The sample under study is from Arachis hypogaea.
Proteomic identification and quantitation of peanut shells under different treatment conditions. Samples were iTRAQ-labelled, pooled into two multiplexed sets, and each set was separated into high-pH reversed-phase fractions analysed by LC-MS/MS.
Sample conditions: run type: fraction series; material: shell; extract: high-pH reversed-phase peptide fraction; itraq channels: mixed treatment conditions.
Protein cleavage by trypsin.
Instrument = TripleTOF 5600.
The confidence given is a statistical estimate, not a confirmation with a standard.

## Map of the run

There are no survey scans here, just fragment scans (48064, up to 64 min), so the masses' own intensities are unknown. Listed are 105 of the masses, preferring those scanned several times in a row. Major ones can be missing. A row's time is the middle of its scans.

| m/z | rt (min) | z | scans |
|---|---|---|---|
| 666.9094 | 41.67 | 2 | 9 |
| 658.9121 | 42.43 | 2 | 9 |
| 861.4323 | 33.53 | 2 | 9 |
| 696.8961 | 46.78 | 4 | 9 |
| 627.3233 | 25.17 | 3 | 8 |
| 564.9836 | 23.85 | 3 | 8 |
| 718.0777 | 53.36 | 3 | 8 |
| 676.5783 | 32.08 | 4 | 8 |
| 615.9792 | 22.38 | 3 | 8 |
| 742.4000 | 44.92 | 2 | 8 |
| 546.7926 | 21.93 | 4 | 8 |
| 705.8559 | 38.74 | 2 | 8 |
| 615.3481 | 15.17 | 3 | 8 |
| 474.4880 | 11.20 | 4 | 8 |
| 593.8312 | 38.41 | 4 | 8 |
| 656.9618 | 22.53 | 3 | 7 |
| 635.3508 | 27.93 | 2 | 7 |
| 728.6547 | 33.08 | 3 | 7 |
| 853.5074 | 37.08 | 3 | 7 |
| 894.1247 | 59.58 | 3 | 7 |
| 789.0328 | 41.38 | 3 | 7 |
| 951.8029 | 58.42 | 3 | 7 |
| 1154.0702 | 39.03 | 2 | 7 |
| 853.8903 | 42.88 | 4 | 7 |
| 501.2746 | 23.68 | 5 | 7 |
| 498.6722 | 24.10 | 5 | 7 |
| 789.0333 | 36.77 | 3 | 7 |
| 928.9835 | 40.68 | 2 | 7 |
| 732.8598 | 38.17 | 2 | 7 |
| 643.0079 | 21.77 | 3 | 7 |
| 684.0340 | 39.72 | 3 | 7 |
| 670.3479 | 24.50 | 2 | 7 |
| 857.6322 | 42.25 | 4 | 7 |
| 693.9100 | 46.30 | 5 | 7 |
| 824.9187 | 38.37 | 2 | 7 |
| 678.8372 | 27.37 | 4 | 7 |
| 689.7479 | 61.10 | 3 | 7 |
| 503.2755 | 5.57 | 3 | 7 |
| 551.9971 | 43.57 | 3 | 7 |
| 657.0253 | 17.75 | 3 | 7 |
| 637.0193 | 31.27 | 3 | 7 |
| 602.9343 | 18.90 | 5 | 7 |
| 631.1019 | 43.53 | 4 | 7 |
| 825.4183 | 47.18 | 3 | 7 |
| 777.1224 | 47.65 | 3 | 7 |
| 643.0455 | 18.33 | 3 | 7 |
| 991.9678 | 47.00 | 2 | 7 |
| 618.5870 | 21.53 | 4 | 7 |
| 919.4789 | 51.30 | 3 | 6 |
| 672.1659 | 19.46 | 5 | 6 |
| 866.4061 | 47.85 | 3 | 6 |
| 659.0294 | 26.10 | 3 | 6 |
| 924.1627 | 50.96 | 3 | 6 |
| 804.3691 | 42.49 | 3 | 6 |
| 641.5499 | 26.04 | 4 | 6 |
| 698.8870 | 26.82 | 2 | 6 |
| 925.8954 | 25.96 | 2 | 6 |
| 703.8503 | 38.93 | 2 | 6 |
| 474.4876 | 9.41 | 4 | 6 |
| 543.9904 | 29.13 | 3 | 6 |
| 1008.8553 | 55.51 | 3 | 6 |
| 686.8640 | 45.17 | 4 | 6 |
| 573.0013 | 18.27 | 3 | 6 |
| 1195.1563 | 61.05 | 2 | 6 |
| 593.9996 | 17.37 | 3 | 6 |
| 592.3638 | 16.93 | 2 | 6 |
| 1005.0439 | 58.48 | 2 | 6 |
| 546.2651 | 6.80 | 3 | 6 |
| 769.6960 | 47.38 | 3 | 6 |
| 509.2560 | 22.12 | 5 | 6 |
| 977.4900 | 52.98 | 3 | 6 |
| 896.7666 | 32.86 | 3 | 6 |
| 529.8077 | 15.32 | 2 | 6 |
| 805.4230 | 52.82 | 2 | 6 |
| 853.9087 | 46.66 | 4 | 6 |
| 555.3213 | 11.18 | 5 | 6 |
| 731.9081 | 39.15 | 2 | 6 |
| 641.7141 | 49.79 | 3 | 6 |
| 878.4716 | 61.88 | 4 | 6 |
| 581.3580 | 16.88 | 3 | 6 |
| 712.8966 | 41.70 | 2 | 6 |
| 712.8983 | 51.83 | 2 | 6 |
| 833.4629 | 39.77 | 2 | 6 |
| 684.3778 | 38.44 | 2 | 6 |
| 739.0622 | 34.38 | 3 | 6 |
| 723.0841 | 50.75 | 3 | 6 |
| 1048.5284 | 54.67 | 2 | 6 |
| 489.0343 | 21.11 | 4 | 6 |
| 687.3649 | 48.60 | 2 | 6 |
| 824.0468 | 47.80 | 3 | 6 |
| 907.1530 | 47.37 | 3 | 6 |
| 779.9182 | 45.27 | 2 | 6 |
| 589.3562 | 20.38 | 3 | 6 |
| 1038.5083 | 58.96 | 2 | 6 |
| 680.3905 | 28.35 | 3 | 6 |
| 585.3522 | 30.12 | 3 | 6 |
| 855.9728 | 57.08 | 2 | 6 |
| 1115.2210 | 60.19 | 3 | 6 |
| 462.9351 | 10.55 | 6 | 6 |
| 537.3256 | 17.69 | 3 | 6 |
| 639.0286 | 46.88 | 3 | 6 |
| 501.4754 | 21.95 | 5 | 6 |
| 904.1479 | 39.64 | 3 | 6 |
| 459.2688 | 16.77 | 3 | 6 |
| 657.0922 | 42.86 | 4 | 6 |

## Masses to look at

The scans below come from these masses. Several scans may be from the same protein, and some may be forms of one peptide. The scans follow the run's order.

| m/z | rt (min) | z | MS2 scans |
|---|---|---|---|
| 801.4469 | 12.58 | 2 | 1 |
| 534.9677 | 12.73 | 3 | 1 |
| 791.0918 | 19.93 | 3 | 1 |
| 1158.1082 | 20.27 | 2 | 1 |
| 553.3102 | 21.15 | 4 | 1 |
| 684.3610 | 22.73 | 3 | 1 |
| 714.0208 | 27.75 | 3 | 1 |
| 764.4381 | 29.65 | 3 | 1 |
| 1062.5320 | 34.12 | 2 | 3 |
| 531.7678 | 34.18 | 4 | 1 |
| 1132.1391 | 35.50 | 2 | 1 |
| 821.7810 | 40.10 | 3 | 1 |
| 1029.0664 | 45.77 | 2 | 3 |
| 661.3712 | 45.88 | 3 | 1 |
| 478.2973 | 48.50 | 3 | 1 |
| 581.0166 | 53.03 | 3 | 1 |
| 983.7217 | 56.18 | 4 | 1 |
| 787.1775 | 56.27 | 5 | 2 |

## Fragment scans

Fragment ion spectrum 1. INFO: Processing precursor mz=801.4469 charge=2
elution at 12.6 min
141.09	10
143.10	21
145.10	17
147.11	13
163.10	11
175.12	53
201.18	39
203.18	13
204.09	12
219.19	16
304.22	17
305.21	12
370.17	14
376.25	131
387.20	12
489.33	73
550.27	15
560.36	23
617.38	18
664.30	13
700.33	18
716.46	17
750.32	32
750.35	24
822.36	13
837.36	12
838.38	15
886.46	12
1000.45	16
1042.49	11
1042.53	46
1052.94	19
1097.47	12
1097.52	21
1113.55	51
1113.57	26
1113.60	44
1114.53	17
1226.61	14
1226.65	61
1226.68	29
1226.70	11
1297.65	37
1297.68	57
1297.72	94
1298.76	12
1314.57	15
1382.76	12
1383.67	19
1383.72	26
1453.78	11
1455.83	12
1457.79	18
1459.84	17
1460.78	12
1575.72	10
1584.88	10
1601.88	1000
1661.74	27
Fragment matches: y1 = 175.12, y3-NH3 = 370.17, b1 = 376.25, y3 = 387.20, b2 = 489.33, b3 = 560.36, b4 = 617.38, y6 = 700.33, b5 = 716.46, y8 = 886.46, y10 = 1042.53, y11 = 1113.57, y12 = 1226.65, parent = 1601.88
Ranking:
- (itraq8)-AIAGVSVANQPDR: firm

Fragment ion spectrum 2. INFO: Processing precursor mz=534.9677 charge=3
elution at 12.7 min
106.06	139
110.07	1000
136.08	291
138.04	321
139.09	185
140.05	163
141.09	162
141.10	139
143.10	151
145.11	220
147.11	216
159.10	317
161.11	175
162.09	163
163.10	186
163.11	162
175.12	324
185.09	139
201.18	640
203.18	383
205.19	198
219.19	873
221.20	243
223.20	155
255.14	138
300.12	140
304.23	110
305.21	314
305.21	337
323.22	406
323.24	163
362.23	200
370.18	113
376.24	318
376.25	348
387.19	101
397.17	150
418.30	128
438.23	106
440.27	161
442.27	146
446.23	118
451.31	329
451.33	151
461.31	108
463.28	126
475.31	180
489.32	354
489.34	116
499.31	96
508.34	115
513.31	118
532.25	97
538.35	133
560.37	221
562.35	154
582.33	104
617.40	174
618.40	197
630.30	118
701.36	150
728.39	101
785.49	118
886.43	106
Fragment matches: y1 = 175.12, intact tag = 305.21, y3-NH3 = 370.18, b1 = 376.25, y3 = 387.19, b2 = 489.34, b3 = 560.37, b4 = 617.40, b6-H2O = 785.49, y8 = 886.43
Ranking:
- (itraq8)-AIAGVSVANQPDR via the M+1 peak: fair

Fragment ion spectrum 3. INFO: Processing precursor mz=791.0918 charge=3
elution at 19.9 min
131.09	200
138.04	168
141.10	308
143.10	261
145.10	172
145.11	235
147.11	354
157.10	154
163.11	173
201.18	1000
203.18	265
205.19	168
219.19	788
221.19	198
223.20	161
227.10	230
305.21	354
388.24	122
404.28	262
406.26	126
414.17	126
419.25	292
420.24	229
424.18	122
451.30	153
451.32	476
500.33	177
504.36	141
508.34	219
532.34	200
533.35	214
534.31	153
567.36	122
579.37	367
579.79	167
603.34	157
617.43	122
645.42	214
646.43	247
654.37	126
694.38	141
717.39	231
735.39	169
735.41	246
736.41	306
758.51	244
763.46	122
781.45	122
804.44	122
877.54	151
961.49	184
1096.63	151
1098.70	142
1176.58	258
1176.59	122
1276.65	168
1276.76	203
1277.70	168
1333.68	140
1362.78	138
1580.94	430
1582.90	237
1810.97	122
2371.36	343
Fragment matches: b1 = 406.26, y1 = 451.32, y2 = 508.34, y3 = 579.37, b3-H2O = 603.34, b4-H2O = 717.39, b4 = 735.39, y5-CH4SO = 763.46, b6 = 961.49, y8 = 1096.63, b8 = 1176.58
Ranking:
- (itraq8)-TQSNPENTVGVLTM(ox)AGK(itraq8): firm

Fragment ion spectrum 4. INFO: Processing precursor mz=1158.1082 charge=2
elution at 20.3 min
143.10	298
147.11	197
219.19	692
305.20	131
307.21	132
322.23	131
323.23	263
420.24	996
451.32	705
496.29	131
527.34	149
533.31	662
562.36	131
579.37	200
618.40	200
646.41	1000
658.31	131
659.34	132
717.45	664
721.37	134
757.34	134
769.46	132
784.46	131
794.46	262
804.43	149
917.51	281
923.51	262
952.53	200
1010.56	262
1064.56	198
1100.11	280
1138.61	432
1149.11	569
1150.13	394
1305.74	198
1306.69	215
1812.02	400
Fragment matches: b1 = 420.24, y1 = 451.32, b2 = 533.31, y2-NH3 = 562.36, y2 = 579.37, a3 = 618.40, b3 = 646.41, b4 = 717.45, y4 = 794.46, b6-H2O = 917.51, y5 = 923.51, y6 = 1010.56, y7 = 1138.61, parent-H2O^2 = 1149.11
Ranking:
- (itraq8)-DLLASMQNQSESQQK(itraq8): firm

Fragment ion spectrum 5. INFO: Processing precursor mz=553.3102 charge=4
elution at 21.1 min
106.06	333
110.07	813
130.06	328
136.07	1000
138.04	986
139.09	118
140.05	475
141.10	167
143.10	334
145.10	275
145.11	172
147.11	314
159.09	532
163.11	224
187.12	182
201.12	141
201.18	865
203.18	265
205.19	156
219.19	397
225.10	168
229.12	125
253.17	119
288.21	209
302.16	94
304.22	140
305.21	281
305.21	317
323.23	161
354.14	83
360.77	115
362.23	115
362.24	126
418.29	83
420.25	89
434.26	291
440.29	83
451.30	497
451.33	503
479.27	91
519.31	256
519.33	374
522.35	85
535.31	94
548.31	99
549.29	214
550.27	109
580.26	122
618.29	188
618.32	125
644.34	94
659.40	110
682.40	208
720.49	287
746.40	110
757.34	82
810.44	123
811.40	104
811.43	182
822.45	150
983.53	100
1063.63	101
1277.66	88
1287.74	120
Fragment matches: none made
Ranking: unknown

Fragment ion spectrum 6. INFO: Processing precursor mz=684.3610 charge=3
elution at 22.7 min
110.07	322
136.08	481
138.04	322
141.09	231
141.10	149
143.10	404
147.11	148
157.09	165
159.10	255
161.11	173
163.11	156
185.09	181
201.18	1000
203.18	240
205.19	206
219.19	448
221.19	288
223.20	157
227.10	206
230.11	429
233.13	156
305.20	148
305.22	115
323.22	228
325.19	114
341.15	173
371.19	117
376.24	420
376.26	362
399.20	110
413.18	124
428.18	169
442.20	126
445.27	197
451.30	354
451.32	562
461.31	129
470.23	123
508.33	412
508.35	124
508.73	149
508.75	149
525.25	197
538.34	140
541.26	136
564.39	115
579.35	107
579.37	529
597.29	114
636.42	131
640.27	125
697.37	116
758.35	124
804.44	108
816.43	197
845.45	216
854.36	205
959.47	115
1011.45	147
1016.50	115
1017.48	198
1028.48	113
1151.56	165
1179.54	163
Against scan 3, the neutral mass is about 320.19 Da lighter. The peaks in common include scan 3's y1, y2 and y3.
Fragment matches: b2 = 230.11, b4-H2O = 413.18, y1 = 451.32, y2 = 508.33, y3 = 579.37, b6-NH3 = 640.27, b8-H2O = 854.36, b10-NH3 = 1011.45, b10 = 1028.48
Ranking:
- TQSNPENTVGVLTMAGK(itraq8): fair

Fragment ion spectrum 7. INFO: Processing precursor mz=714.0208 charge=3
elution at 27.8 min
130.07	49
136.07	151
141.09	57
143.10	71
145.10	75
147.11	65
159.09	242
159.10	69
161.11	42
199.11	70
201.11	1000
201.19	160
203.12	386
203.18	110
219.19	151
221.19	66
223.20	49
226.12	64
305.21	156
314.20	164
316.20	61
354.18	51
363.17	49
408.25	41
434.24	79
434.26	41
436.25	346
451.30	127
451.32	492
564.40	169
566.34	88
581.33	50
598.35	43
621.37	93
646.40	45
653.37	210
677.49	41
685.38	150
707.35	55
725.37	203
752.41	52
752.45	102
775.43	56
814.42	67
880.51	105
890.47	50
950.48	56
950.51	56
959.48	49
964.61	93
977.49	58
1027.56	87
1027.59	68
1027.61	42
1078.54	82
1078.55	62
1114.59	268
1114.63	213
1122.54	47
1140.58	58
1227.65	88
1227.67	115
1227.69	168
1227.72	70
Fragment matches: immonium Y = 136.07, immonium W = 159.09, intact tag = 305.21, a1 = 408.25, b1 = 436.25, y1 = 451.32, y2-NH3 = 581.33, y2 = 598.35, b3 = 646.40, y3 = 685.38, b4 = 775.43, y4 = 814.42, b5 = 890.47, b6-H2O = 959.48, b6 = 977.49, b7-H2O = 1122.54
Ranking:
- (itraq8)-MPLEDSYWESM(ox)K(itraq8): firm

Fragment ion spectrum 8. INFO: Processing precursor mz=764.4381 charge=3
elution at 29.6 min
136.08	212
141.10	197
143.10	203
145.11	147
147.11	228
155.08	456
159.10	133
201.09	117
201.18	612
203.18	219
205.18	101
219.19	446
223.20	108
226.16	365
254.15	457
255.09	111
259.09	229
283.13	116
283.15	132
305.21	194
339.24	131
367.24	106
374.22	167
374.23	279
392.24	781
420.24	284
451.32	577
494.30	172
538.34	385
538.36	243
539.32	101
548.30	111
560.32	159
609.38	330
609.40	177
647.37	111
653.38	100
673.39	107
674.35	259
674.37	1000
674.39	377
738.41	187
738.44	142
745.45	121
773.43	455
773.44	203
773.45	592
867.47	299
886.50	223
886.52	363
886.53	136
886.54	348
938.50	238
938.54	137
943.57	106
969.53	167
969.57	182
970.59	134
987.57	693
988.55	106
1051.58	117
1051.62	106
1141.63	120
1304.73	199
Fragment matches: int(PGV) = 254.15, intact tag = 305.21, b1 = 392.24, y1 = 451.32, y2 = 538.36, b3 = 560.32, y3 = 609.38, b4 = 674.37, y4 = 738.44, b5 = 773.44, y5 = 867.47, b6 = 886.53, y6 = 938.50, b7-H2O = 969.57, b7 = 987.57, y7 = 1051.58, b9 = 1141.63, y10 = 1304.73
Ranking:
- (itraq8)-SPANVLTPGVLAEEASK(itraq8): firm

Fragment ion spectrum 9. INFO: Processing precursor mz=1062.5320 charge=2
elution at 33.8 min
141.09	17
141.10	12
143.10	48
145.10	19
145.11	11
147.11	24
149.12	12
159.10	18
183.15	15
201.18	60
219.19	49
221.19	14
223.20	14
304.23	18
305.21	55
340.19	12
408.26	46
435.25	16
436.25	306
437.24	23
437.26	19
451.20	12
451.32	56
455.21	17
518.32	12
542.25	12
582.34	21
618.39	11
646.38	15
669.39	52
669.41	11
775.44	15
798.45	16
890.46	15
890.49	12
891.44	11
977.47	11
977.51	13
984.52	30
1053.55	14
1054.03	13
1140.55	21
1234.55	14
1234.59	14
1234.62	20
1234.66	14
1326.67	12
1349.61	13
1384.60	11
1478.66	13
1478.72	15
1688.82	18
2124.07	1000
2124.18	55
Relative to scan 7, the neutral mass is about 15.99 Da lighter. Recurring here: that scan's b1, b4, b5 and y1. Moved by the same mass: scan 7's y3 to 669.39, y4 to 798.45.
Fragment matches: intact tag = 305.21, int(PLE) = 340.19, a1 = 408.26, b1 = 436.25, y1 = 451.32, int(PLED) = 455.21, a3 = 618.39, b3 = 646.38, y3 = 669.39, b4 = 775.44, y4 = 798.45, b5 = 890.46, y5 = 984.52, parent-H2O^2 = 1053.55, parent-NH3^2 = 1054.03, b7 = 1140.55, y7 = 1234.62, y8 = 1349.61, y9 = 1478.66, y11 = 1688.82, parent = 2124.07
Ranking:
- (itraq8)-MPLEDSYWESMK(itraq8): firm

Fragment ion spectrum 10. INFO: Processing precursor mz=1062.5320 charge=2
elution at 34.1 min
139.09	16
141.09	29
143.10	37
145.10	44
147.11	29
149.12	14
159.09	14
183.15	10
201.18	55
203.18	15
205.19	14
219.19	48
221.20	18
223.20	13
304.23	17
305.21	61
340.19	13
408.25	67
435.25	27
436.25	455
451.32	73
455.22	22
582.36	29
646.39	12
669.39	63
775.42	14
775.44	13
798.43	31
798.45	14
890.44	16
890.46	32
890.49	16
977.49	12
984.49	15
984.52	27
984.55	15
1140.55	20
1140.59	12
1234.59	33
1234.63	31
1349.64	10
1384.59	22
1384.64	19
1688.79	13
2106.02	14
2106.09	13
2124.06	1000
Same precursor as scan 9 and at about the same time. Recurring here: that scan's b3, b4, b5, b7, y1, y3, y5 and y11.
Fragment matches: immonium W = 159.09, int(PLE) = 340.19, a1 = 408.25, b1 = 436.25, y1 = 451.32, int(PLED) = 455.22, y2 = 582.36, b3 = 646.39, y3 = 669.39, b4 = 775.44, y4 = 798.43, b5 = 890.46, b6 = 977.49, y5 = 984.52, b7 = 1140.55, y7 = 1234.59, y8 = 1349.64, y11 = 1688.79, parent = 2124.06
Ranking:
- (itraq8)-MPLEDSYWESMK(itraq8): firm

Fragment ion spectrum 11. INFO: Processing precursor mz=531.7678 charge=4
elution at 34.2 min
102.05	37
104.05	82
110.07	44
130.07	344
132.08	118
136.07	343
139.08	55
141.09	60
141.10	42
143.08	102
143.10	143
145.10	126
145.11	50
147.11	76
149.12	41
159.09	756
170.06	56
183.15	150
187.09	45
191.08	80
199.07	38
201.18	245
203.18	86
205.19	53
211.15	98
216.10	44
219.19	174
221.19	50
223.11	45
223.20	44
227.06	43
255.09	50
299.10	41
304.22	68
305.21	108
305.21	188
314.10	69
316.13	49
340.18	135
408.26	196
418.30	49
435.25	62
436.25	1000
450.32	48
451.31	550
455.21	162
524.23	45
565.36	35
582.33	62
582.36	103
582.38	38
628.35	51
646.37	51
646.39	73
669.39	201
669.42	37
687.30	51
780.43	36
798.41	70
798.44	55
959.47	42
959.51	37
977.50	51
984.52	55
The same neutral mass as scan 9, at another charge and at about the same time. Recurring here: scan 9's b1, b3, y1, y3, y4 and y5.
Fragment matches: immonium M = 104.05, immonium Y = 136.07, immonium W = 159.09, int(PL-CO) = 183.15, int(PL) = 211.15, intact tag = 305.21, int(WE) = 316.13, int(PLE) = 340.18, a1 = 408.26, b1 = 436.25, y1 = 451.31, int(PLED) = 455.21, y2 = 582.36, b3 = 646.39, y3 = 669.39, y4-H2O = 780.43, y4 = 798.44, b6-H2O = 959.47, b6 = 977.50, y5 = 984.52
Ranking:
- (itraq8)-MPLEDSYWESMK(itraq8): firm

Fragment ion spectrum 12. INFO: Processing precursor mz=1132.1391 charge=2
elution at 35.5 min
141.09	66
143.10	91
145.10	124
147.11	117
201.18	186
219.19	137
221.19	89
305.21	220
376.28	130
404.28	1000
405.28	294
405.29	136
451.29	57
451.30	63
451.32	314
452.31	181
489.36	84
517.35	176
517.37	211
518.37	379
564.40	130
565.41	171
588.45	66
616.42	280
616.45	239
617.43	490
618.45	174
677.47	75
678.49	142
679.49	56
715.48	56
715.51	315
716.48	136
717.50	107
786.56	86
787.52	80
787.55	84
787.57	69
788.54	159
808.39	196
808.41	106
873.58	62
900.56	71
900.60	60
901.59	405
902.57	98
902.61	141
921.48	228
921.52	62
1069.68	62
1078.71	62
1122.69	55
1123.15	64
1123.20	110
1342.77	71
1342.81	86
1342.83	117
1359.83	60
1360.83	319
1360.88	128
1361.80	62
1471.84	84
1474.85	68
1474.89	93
Fragment matches: intact tag = 305.21, y1 = 451.32, b5 = 808.41, b6 = 921.48, parent-H2O^2 = 1123.15, y9 = 1342.81
Ranking:
- (itraq8)-STAEDLPPGWIIEVK(itraq8): tentative

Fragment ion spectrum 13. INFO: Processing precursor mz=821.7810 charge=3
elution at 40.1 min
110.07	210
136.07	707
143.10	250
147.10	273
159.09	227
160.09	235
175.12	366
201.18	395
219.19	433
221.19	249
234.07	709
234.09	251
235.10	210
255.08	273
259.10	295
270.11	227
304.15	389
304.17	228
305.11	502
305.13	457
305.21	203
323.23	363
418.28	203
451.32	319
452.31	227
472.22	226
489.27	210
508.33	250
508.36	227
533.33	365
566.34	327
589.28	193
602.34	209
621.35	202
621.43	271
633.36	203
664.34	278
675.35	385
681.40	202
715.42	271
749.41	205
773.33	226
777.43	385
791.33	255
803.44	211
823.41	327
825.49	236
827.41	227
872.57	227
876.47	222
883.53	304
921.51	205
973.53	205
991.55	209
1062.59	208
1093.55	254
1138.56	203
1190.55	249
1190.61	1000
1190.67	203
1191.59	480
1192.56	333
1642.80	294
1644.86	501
Fragment matches: y1 = 451.32, y3 = 621.43, b3 = 664.34, b4 = 777.43, y5 = 883.53, b6 = 991.55, b7 = 1062.59
Ranking:
- (itraq8)-TEEITLAGNM(ox)LSFDIGK(itraq8): good

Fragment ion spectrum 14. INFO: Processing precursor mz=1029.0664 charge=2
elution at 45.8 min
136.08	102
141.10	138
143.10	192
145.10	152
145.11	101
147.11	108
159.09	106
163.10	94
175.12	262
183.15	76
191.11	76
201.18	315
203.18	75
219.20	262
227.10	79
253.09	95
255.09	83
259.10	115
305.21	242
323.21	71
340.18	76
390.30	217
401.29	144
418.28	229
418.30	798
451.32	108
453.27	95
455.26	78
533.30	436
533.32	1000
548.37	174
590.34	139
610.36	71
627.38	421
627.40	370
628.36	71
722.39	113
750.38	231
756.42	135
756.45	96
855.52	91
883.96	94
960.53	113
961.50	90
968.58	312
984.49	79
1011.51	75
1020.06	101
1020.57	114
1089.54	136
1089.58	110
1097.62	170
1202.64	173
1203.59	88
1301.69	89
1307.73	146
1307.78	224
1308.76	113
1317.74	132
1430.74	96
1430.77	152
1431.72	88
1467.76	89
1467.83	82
Fragment matches: y1 = 175.12, int(EP) = 227.10, intact tag = 305.21, a1 = 390.30, y3 = 401.29, b1 = 418.30, int(PIEL) = 453.27, b2 = 533.32, b3 = 590.34, y5-NH3 = 610.36, y5 = 627.38, b4 = 750.38, y6 = 756.42, b6 = 960.53, y8 = 968.58, parent-H2O^2 = 1020.06, parent-NH3^2 = 1020.57, b7 = 1089.54, y9 = 1097.62, b8 = 1202.64, b9 = 1301.69, y11 = 1307.78, b10 = 1430.74
Ranking:
- (itraq8)-IN(deam)GC(cam)PIELVEPEILR: firm

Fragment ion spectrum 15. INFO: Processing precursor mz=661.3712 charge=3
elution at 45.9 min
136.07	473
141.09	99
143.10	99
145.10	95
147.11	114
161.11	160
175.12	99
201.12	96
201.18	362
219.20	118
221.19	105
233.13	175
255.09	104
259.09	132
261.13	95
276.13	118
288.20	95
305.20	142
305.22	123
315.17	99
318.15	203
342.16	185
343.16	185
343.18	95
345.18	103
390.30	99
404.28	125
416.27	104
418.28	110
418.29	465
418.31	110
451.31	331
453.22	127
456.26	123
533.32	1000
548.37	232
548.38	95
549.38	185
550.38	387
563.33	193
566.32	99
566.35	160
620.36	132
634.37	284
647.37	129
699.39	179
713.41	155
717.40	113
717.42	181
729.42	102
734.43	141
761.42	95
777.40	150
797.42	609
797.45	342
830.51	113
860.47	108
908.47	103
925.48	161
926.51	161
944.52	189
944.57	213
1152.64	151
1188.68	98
Fragment matches: immonium Y = 136.07, y1 = 175.12, y2 = 288.20, a1 = 390.30, y3 = 416.27, b1 = 418.29, b2 = 533.32, y4 = 563.33, y5 = 634.37, b4-H2O = 699.39, b4 = 717.40, y6 = 797.42, b5 = 830.51, y7-NH3 = 908.47, y7 = 925.48, b6-H2O = 926.51, b6 = 944.52
Ranking:
- (itraq8)-IDPSLNLQYAFQLR: firm

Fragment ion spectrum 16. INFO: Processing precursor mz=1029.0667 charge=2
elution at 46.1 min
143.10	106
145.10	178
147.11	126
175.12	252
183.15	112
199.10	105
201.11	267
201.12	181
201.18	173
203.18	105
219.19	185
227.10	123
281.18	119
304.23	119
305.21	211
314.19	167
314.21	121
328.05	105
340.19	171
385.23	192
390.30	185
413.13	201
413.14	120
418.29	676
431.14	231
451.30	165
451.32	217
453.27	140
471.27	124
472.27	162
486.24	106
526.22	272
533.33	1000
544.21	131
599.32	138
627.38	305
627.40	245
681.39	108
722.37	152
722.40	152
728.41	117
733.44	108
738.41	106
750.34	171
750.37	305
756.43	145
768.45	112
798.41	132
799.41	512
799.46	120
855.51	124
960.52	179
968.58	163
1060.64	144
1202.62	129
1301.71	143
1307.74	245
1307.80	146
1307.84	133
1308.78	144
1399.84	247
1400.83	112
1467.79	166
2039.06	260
Same precursor as scan 14 and at about the same time. Shared peaks include scan 14's b4, b6, b8, b9, y1, y5, y6 and y8.
Fragment matches: y1 = 175.12, intact tag = 305.21, int(PIE) = 340.19, a1 = 390.30, b1 = 418.29, int(PIEL) = 453.27, b2 = 533.33, y5 = 627.38, y6-H2O = 738.41, b4 = 750.37, y6 = 756.43, b6 = 960.52, y8 = 968.58, b8 = 1202.62, b9 = 1301.71, y11 = 1307.74, y12 = 1467.79
Ranking:
- (itraq8)-IN(deam)GC(cam)PIELVEPEILR: firm

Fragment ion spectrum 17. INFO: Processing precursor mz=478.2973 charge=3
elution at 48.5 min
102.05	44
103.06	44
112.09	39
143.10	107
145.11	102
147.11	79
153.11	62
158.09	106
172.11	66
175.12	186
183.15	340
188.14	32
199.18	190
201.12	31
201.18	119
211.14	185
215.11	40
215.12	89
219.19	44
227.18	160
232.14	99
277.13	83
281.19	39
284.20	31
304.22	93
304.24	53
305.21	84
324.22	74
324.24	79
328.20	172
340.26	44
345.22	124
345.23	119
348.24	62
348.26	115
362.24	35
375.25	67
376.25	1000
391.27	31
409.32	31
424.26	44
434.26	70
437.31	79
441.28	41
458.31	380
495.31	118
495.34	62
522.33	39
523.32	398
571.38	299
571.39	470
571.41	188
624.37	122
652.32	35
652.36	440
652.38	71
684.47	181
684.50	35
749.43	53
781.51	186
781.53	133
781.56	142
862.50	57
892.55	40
Fragment matches: immonium R-NH3 = 112.09, y1-NH3 = 158.09, y1 = 175.12, int(PI-CO) = 183.15, int(IL-CO) = 199.18, int(PI) = 211.14, y2-NH3 = 215.12, int(IL) = 227.18, y2 = 232.14, y3-NH3 = 328.20, int(ILL) = 340.26, y3 = 345.22, a1 = 348.26, b1 = 376.25, y7^2 = 391.27, int(PILL) = 437.31, y4-NH3 = 441.28, y4 = 458.31, a2 = 495.31, b2 = 523.32, y5 = 571.39, a3 = 624.37, b3 = 652.36, y6 = 684.47, y7 = 781.53, b5 = 862.50, y8-H2O = 892.55
Ranking:
- (itraq8)-AFEPILLLGR: firm

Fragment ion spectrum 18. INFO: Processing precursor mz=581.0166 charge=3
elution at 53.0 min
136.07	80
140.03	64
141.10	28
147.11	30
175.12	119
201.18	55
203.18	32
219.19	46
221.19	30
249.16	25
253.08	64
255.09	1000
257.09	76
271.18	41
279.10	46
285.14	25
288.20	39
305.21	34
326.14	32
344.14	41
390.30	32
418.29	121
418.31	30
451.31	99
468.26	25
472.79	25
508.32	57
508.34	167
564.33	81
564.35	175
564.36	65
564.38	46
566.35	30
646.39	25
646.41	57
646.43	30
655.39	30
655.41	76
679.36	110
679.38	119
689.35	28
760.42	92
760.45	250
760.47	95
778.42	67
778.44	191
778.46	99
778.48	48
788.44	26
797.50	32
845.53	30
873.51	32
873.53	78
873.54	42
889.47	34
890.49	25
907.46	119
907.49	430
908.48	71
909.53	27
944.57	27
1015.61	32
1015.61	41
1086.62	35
Fragment matches: intact tag = 305.21, a1 = 390.30, b1 = 418.29, y1 = 451.31, y2 = 508.34, b3 = 646.41, y3 = 655.41, b4 = 760.45, b5 = 873.53, b6 = 944.57, b7 = 1015.61
Ranking:
- (itraq8)-LIDNLAAAFGK(itraq8): firm

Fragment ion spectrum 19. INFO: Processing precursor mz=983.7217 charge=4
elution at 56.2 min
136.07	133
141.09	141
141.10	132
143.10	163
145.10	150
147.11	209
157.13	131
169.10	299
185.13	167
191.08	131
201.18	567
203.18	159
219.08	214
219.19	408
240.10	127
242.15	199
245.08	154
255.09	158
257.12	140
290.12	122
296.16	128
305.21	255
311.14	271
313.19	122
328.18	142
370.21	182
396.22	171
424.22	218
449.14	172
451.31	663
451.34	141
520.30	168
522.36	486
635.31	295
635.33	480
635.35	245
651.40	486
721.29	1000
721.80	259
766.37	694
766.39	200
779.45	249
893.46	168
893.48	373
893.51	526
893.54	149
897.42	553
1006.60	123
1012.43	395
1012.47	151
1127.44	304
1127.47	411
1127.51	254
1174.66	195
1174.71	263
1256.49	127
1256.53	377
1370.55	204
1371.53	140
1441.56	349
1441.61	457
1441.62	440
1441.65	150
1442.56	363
Fragment matches: int(QAL) = 313.19, int(LQQ) = 370.21, int(PAIN) = 396.22, y1 = 451.31, b2 = 520.30, y2 = 522.36, b3 = 635.33, y3 = 651.40, b4 = 766.37, y4 = 779.45, y5 = 893.51, b5 = 897.42, y6 = 1006.60, b6 = 1012.43, b7 = 1127.47, y8 = 1174.66, b8 = 1256.49, b9 = 1370.55, b10 = 1441.61
Ranking:
- (itraq8)-TNDMMDDENALLQQALAMSMDDPAINQEAK(itraq8): firm

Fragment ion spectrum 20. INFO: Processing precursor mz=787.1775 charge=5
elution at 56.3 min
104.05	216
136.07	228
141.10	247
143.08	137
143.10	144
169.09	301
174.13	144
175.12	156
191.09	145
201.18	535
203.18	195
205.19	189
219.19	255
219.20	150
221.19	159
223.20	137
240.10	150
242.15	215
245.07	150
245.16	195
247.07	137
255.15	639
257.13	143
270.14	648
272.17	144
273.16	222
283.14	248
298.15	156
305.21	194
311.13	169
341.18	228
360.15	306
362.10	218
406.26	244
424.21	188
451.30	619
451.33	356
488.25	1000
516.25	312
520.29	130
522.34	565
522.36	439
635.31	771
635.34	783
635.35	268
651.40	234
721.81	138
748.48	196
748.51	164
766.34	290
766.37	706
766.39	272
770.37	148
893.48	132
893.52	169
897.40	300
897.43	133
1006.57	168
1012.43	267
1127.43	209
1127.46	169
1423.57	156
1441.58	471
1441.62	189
Same neutral mass as scan 19, at another charge and at about the same time. Recurring here: scan 19's b3, b4, b5, b6, b7, b10, y2 and y3.
Fragment matches: immonium M = 104.05, intact tag = 305.21, int(MDD) = 362.10, b1 = 406.26, y1 = 451.33, b2 = 520.29, y2 = 522.36, b3 = 635.34, y3 = 651.40, b4 = 766.37, y5 = 893.48, b5 = 897.40, y6 = 1006.57, b6 = 1012.43, b7 = 1127.46, b10-H2O = 1423.57, b10 = 1441.58
Ranking:
- (itraq8)-TNDMMDDENALLQQALAMSMDDPAINQEAK(itraq8): good

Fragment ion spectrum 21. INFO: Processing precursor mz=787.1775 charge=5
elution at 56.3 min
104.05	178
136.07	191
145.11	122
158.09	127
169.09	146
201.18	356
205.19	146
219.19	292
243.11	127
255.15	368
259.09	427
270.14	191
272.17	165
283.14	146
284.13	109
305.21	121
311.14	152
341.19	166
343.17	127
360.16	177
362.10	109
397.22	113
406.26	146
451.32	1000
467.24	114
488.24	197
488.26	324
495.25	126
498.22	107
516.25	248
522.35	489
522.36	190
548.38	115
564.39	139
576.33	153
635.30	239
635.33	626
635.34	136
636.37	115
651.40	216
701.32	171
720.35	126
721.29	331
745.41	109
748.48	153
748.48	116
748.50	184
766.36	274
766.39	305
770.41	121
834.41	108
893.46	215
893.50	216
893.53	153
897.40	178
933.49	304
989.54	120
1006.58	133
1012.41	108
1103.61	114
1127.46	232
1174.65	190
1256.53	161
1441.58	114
Same precursor as scan 20 and at about the same time. The peaks in common include that scan's b4, b5, b7, b10, y1, y3, y5 and y6.
Fragment matches: immonium M = 104.05, intact tag = 305.21, int(MDD) = 362.10, b1 = 406.26, y1 = 451.32, y2 = 522.35, b3 = 635.33, y3 = 651.40, b4 = 766.36, y5 = 893.50, b5 = 897.40, y6-NH3 = 989.54, y6 = 1006.58, b7 = 1127.46, y8 = 1174.65, b10 = 1441.58
Ranking:
- (itraq8)-TNDMMDDENALLQQALAMSMDDPAINQEAK(itraq8): good

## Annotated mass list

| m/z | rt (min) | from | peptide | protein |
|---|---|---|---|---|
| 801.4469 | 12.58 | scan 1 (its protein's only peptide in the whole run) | (itraq8)-AIAGVSVANQPDR | OTU domain-containing protein (A0A445CMB4) (rests on one peptide) |
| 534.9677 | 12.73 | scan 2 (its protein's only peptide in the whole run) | (itraq8)-AIAGVSVANQPDR via the M+1 peak (uncertain) | OTU domain-containing protein (A0A445CMB4), if the peptide is right (rests on one peptide) |
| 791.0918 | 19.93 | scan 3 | (itraq8)-TQSNPENTVGVLTM(ox)AGK(itraq8) | 26S proteasome non-ATPase regulatory subunit 4 homolog (A0A445EUE2) |
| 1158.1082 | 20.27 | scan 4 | (itraq8)-DLLASMQNQSESQQK(itraq8) | 26S proteasome non-ATPase regulatory subunit 4 homolog (A0A445EUE2) |
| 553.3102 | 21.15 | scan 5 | unlabelled | - |
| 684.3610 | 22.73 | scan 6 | TQSNPENTVGVLTMAGK(itraq8) (uncertain) | 26S proteasome non-ATPase regulatory subunit 4 homolog (A0A445EUE2), if the peptide is right |
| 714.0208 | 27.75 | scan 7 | (itraq8)-MPLEDSYWESM(ox)K(itraq8) | Cytosol aminopeptidase domain-containing protein (A0A445EN18) |
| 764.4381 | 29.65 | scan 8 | (itraq8)-SPANVLTPGVLAEEASK(itraq8) | Cytosol aminopeptidase domain-containing protein (A0A445EN18) |
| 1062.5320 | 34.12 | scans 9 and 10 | (itraq8)-MPLEDSYWESMK(itraq8) | Cytosol aminopeptidase domain-containing protein (A0A445EN18) |
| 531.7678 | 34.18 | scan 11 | (itraq8)-MPLEDSYWESMK(itraq8) | Cytosol aminopeptidase domain-containing protein (A0A445EN18) |
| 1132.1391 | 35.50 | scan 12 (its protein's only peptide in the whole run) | (itraq8)-STAEDLPPGWIIEVK(itraq8) (uncertain) | MBD domain-containing protein (A0A445D642), if the peptide is right (rests on one peptide) |
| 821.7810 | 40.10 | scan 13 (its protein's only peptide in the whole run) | (itraq8)-TEEITLAGNM(ox)LSFDIGK(itraq8) | Leucine-rich repeat-containing N-terminal plant-type domain-containing protein (A0A445DM99) (rests on one peptide) |
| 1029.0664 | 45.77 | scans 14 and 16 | (itraq8)-IN(deam)GC(cam)PIELVEPEILR | 40S ribosomal protein S16 (A0A444X3E3) |
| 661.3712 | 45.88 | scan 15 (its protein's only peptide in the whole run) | (itraq8)-IDPSLNLQYAFQLR | Peroxidase (A0A445AUY4) (rests on one peptide) |
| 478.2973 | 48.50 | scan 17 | (itraq8)-AFEPILLLGR | 40S ribosomal protein S16 (A0A444X3E3) |
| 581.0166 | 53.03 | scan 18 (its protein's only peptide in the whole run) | (itraq8)-LIDNLAAAFGK(itraq8) | EH domain-containing protein (A0A444YFA5) (rests on one peptide) |
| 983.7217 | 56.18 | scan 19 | (itraq8)-TNDMMDDENALLQQALAMSMDDPAINQEAK(itraq8) | 26S proteasome non-ATPase regulatory subunit 4 homolog (A0A445EUE2) |
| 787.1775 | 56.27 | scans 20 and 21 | (itraq8)-TNDMMDDENALLQQALAMSMDDPAINQEAK(itraq8) | 26S proteasome non-ATPase regulatory subunit 4 homolog (A0A445EUE2) |

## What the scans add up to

- Scans 3, 4, 19, 20 and 21: 3 peptides of 26S proteasome non-ATPase regulatory subunit 4 homolog (Ahy_A01g003961, A0A445EUE2). These scans cover residues 41-57, 286-315 and 379-393 of its 406 residues. Scan 6 may belong here too.
- Scans 7, 8, 9, 10 and 11: 2 peptides of Cytosol aminopeptidase domain-containing protein (Ahy_A01g001368, A0A445EN18). These scans cover residues 266-282 and 496-507 of its 576 residues.
- Scans 14, 16 and 17: 2 peptides of 40S ribosomal protein S16 (Ahy_B10g103225, A0A444X3E3). These scans cover residues 33-47 and 50-59 of its 145 residues.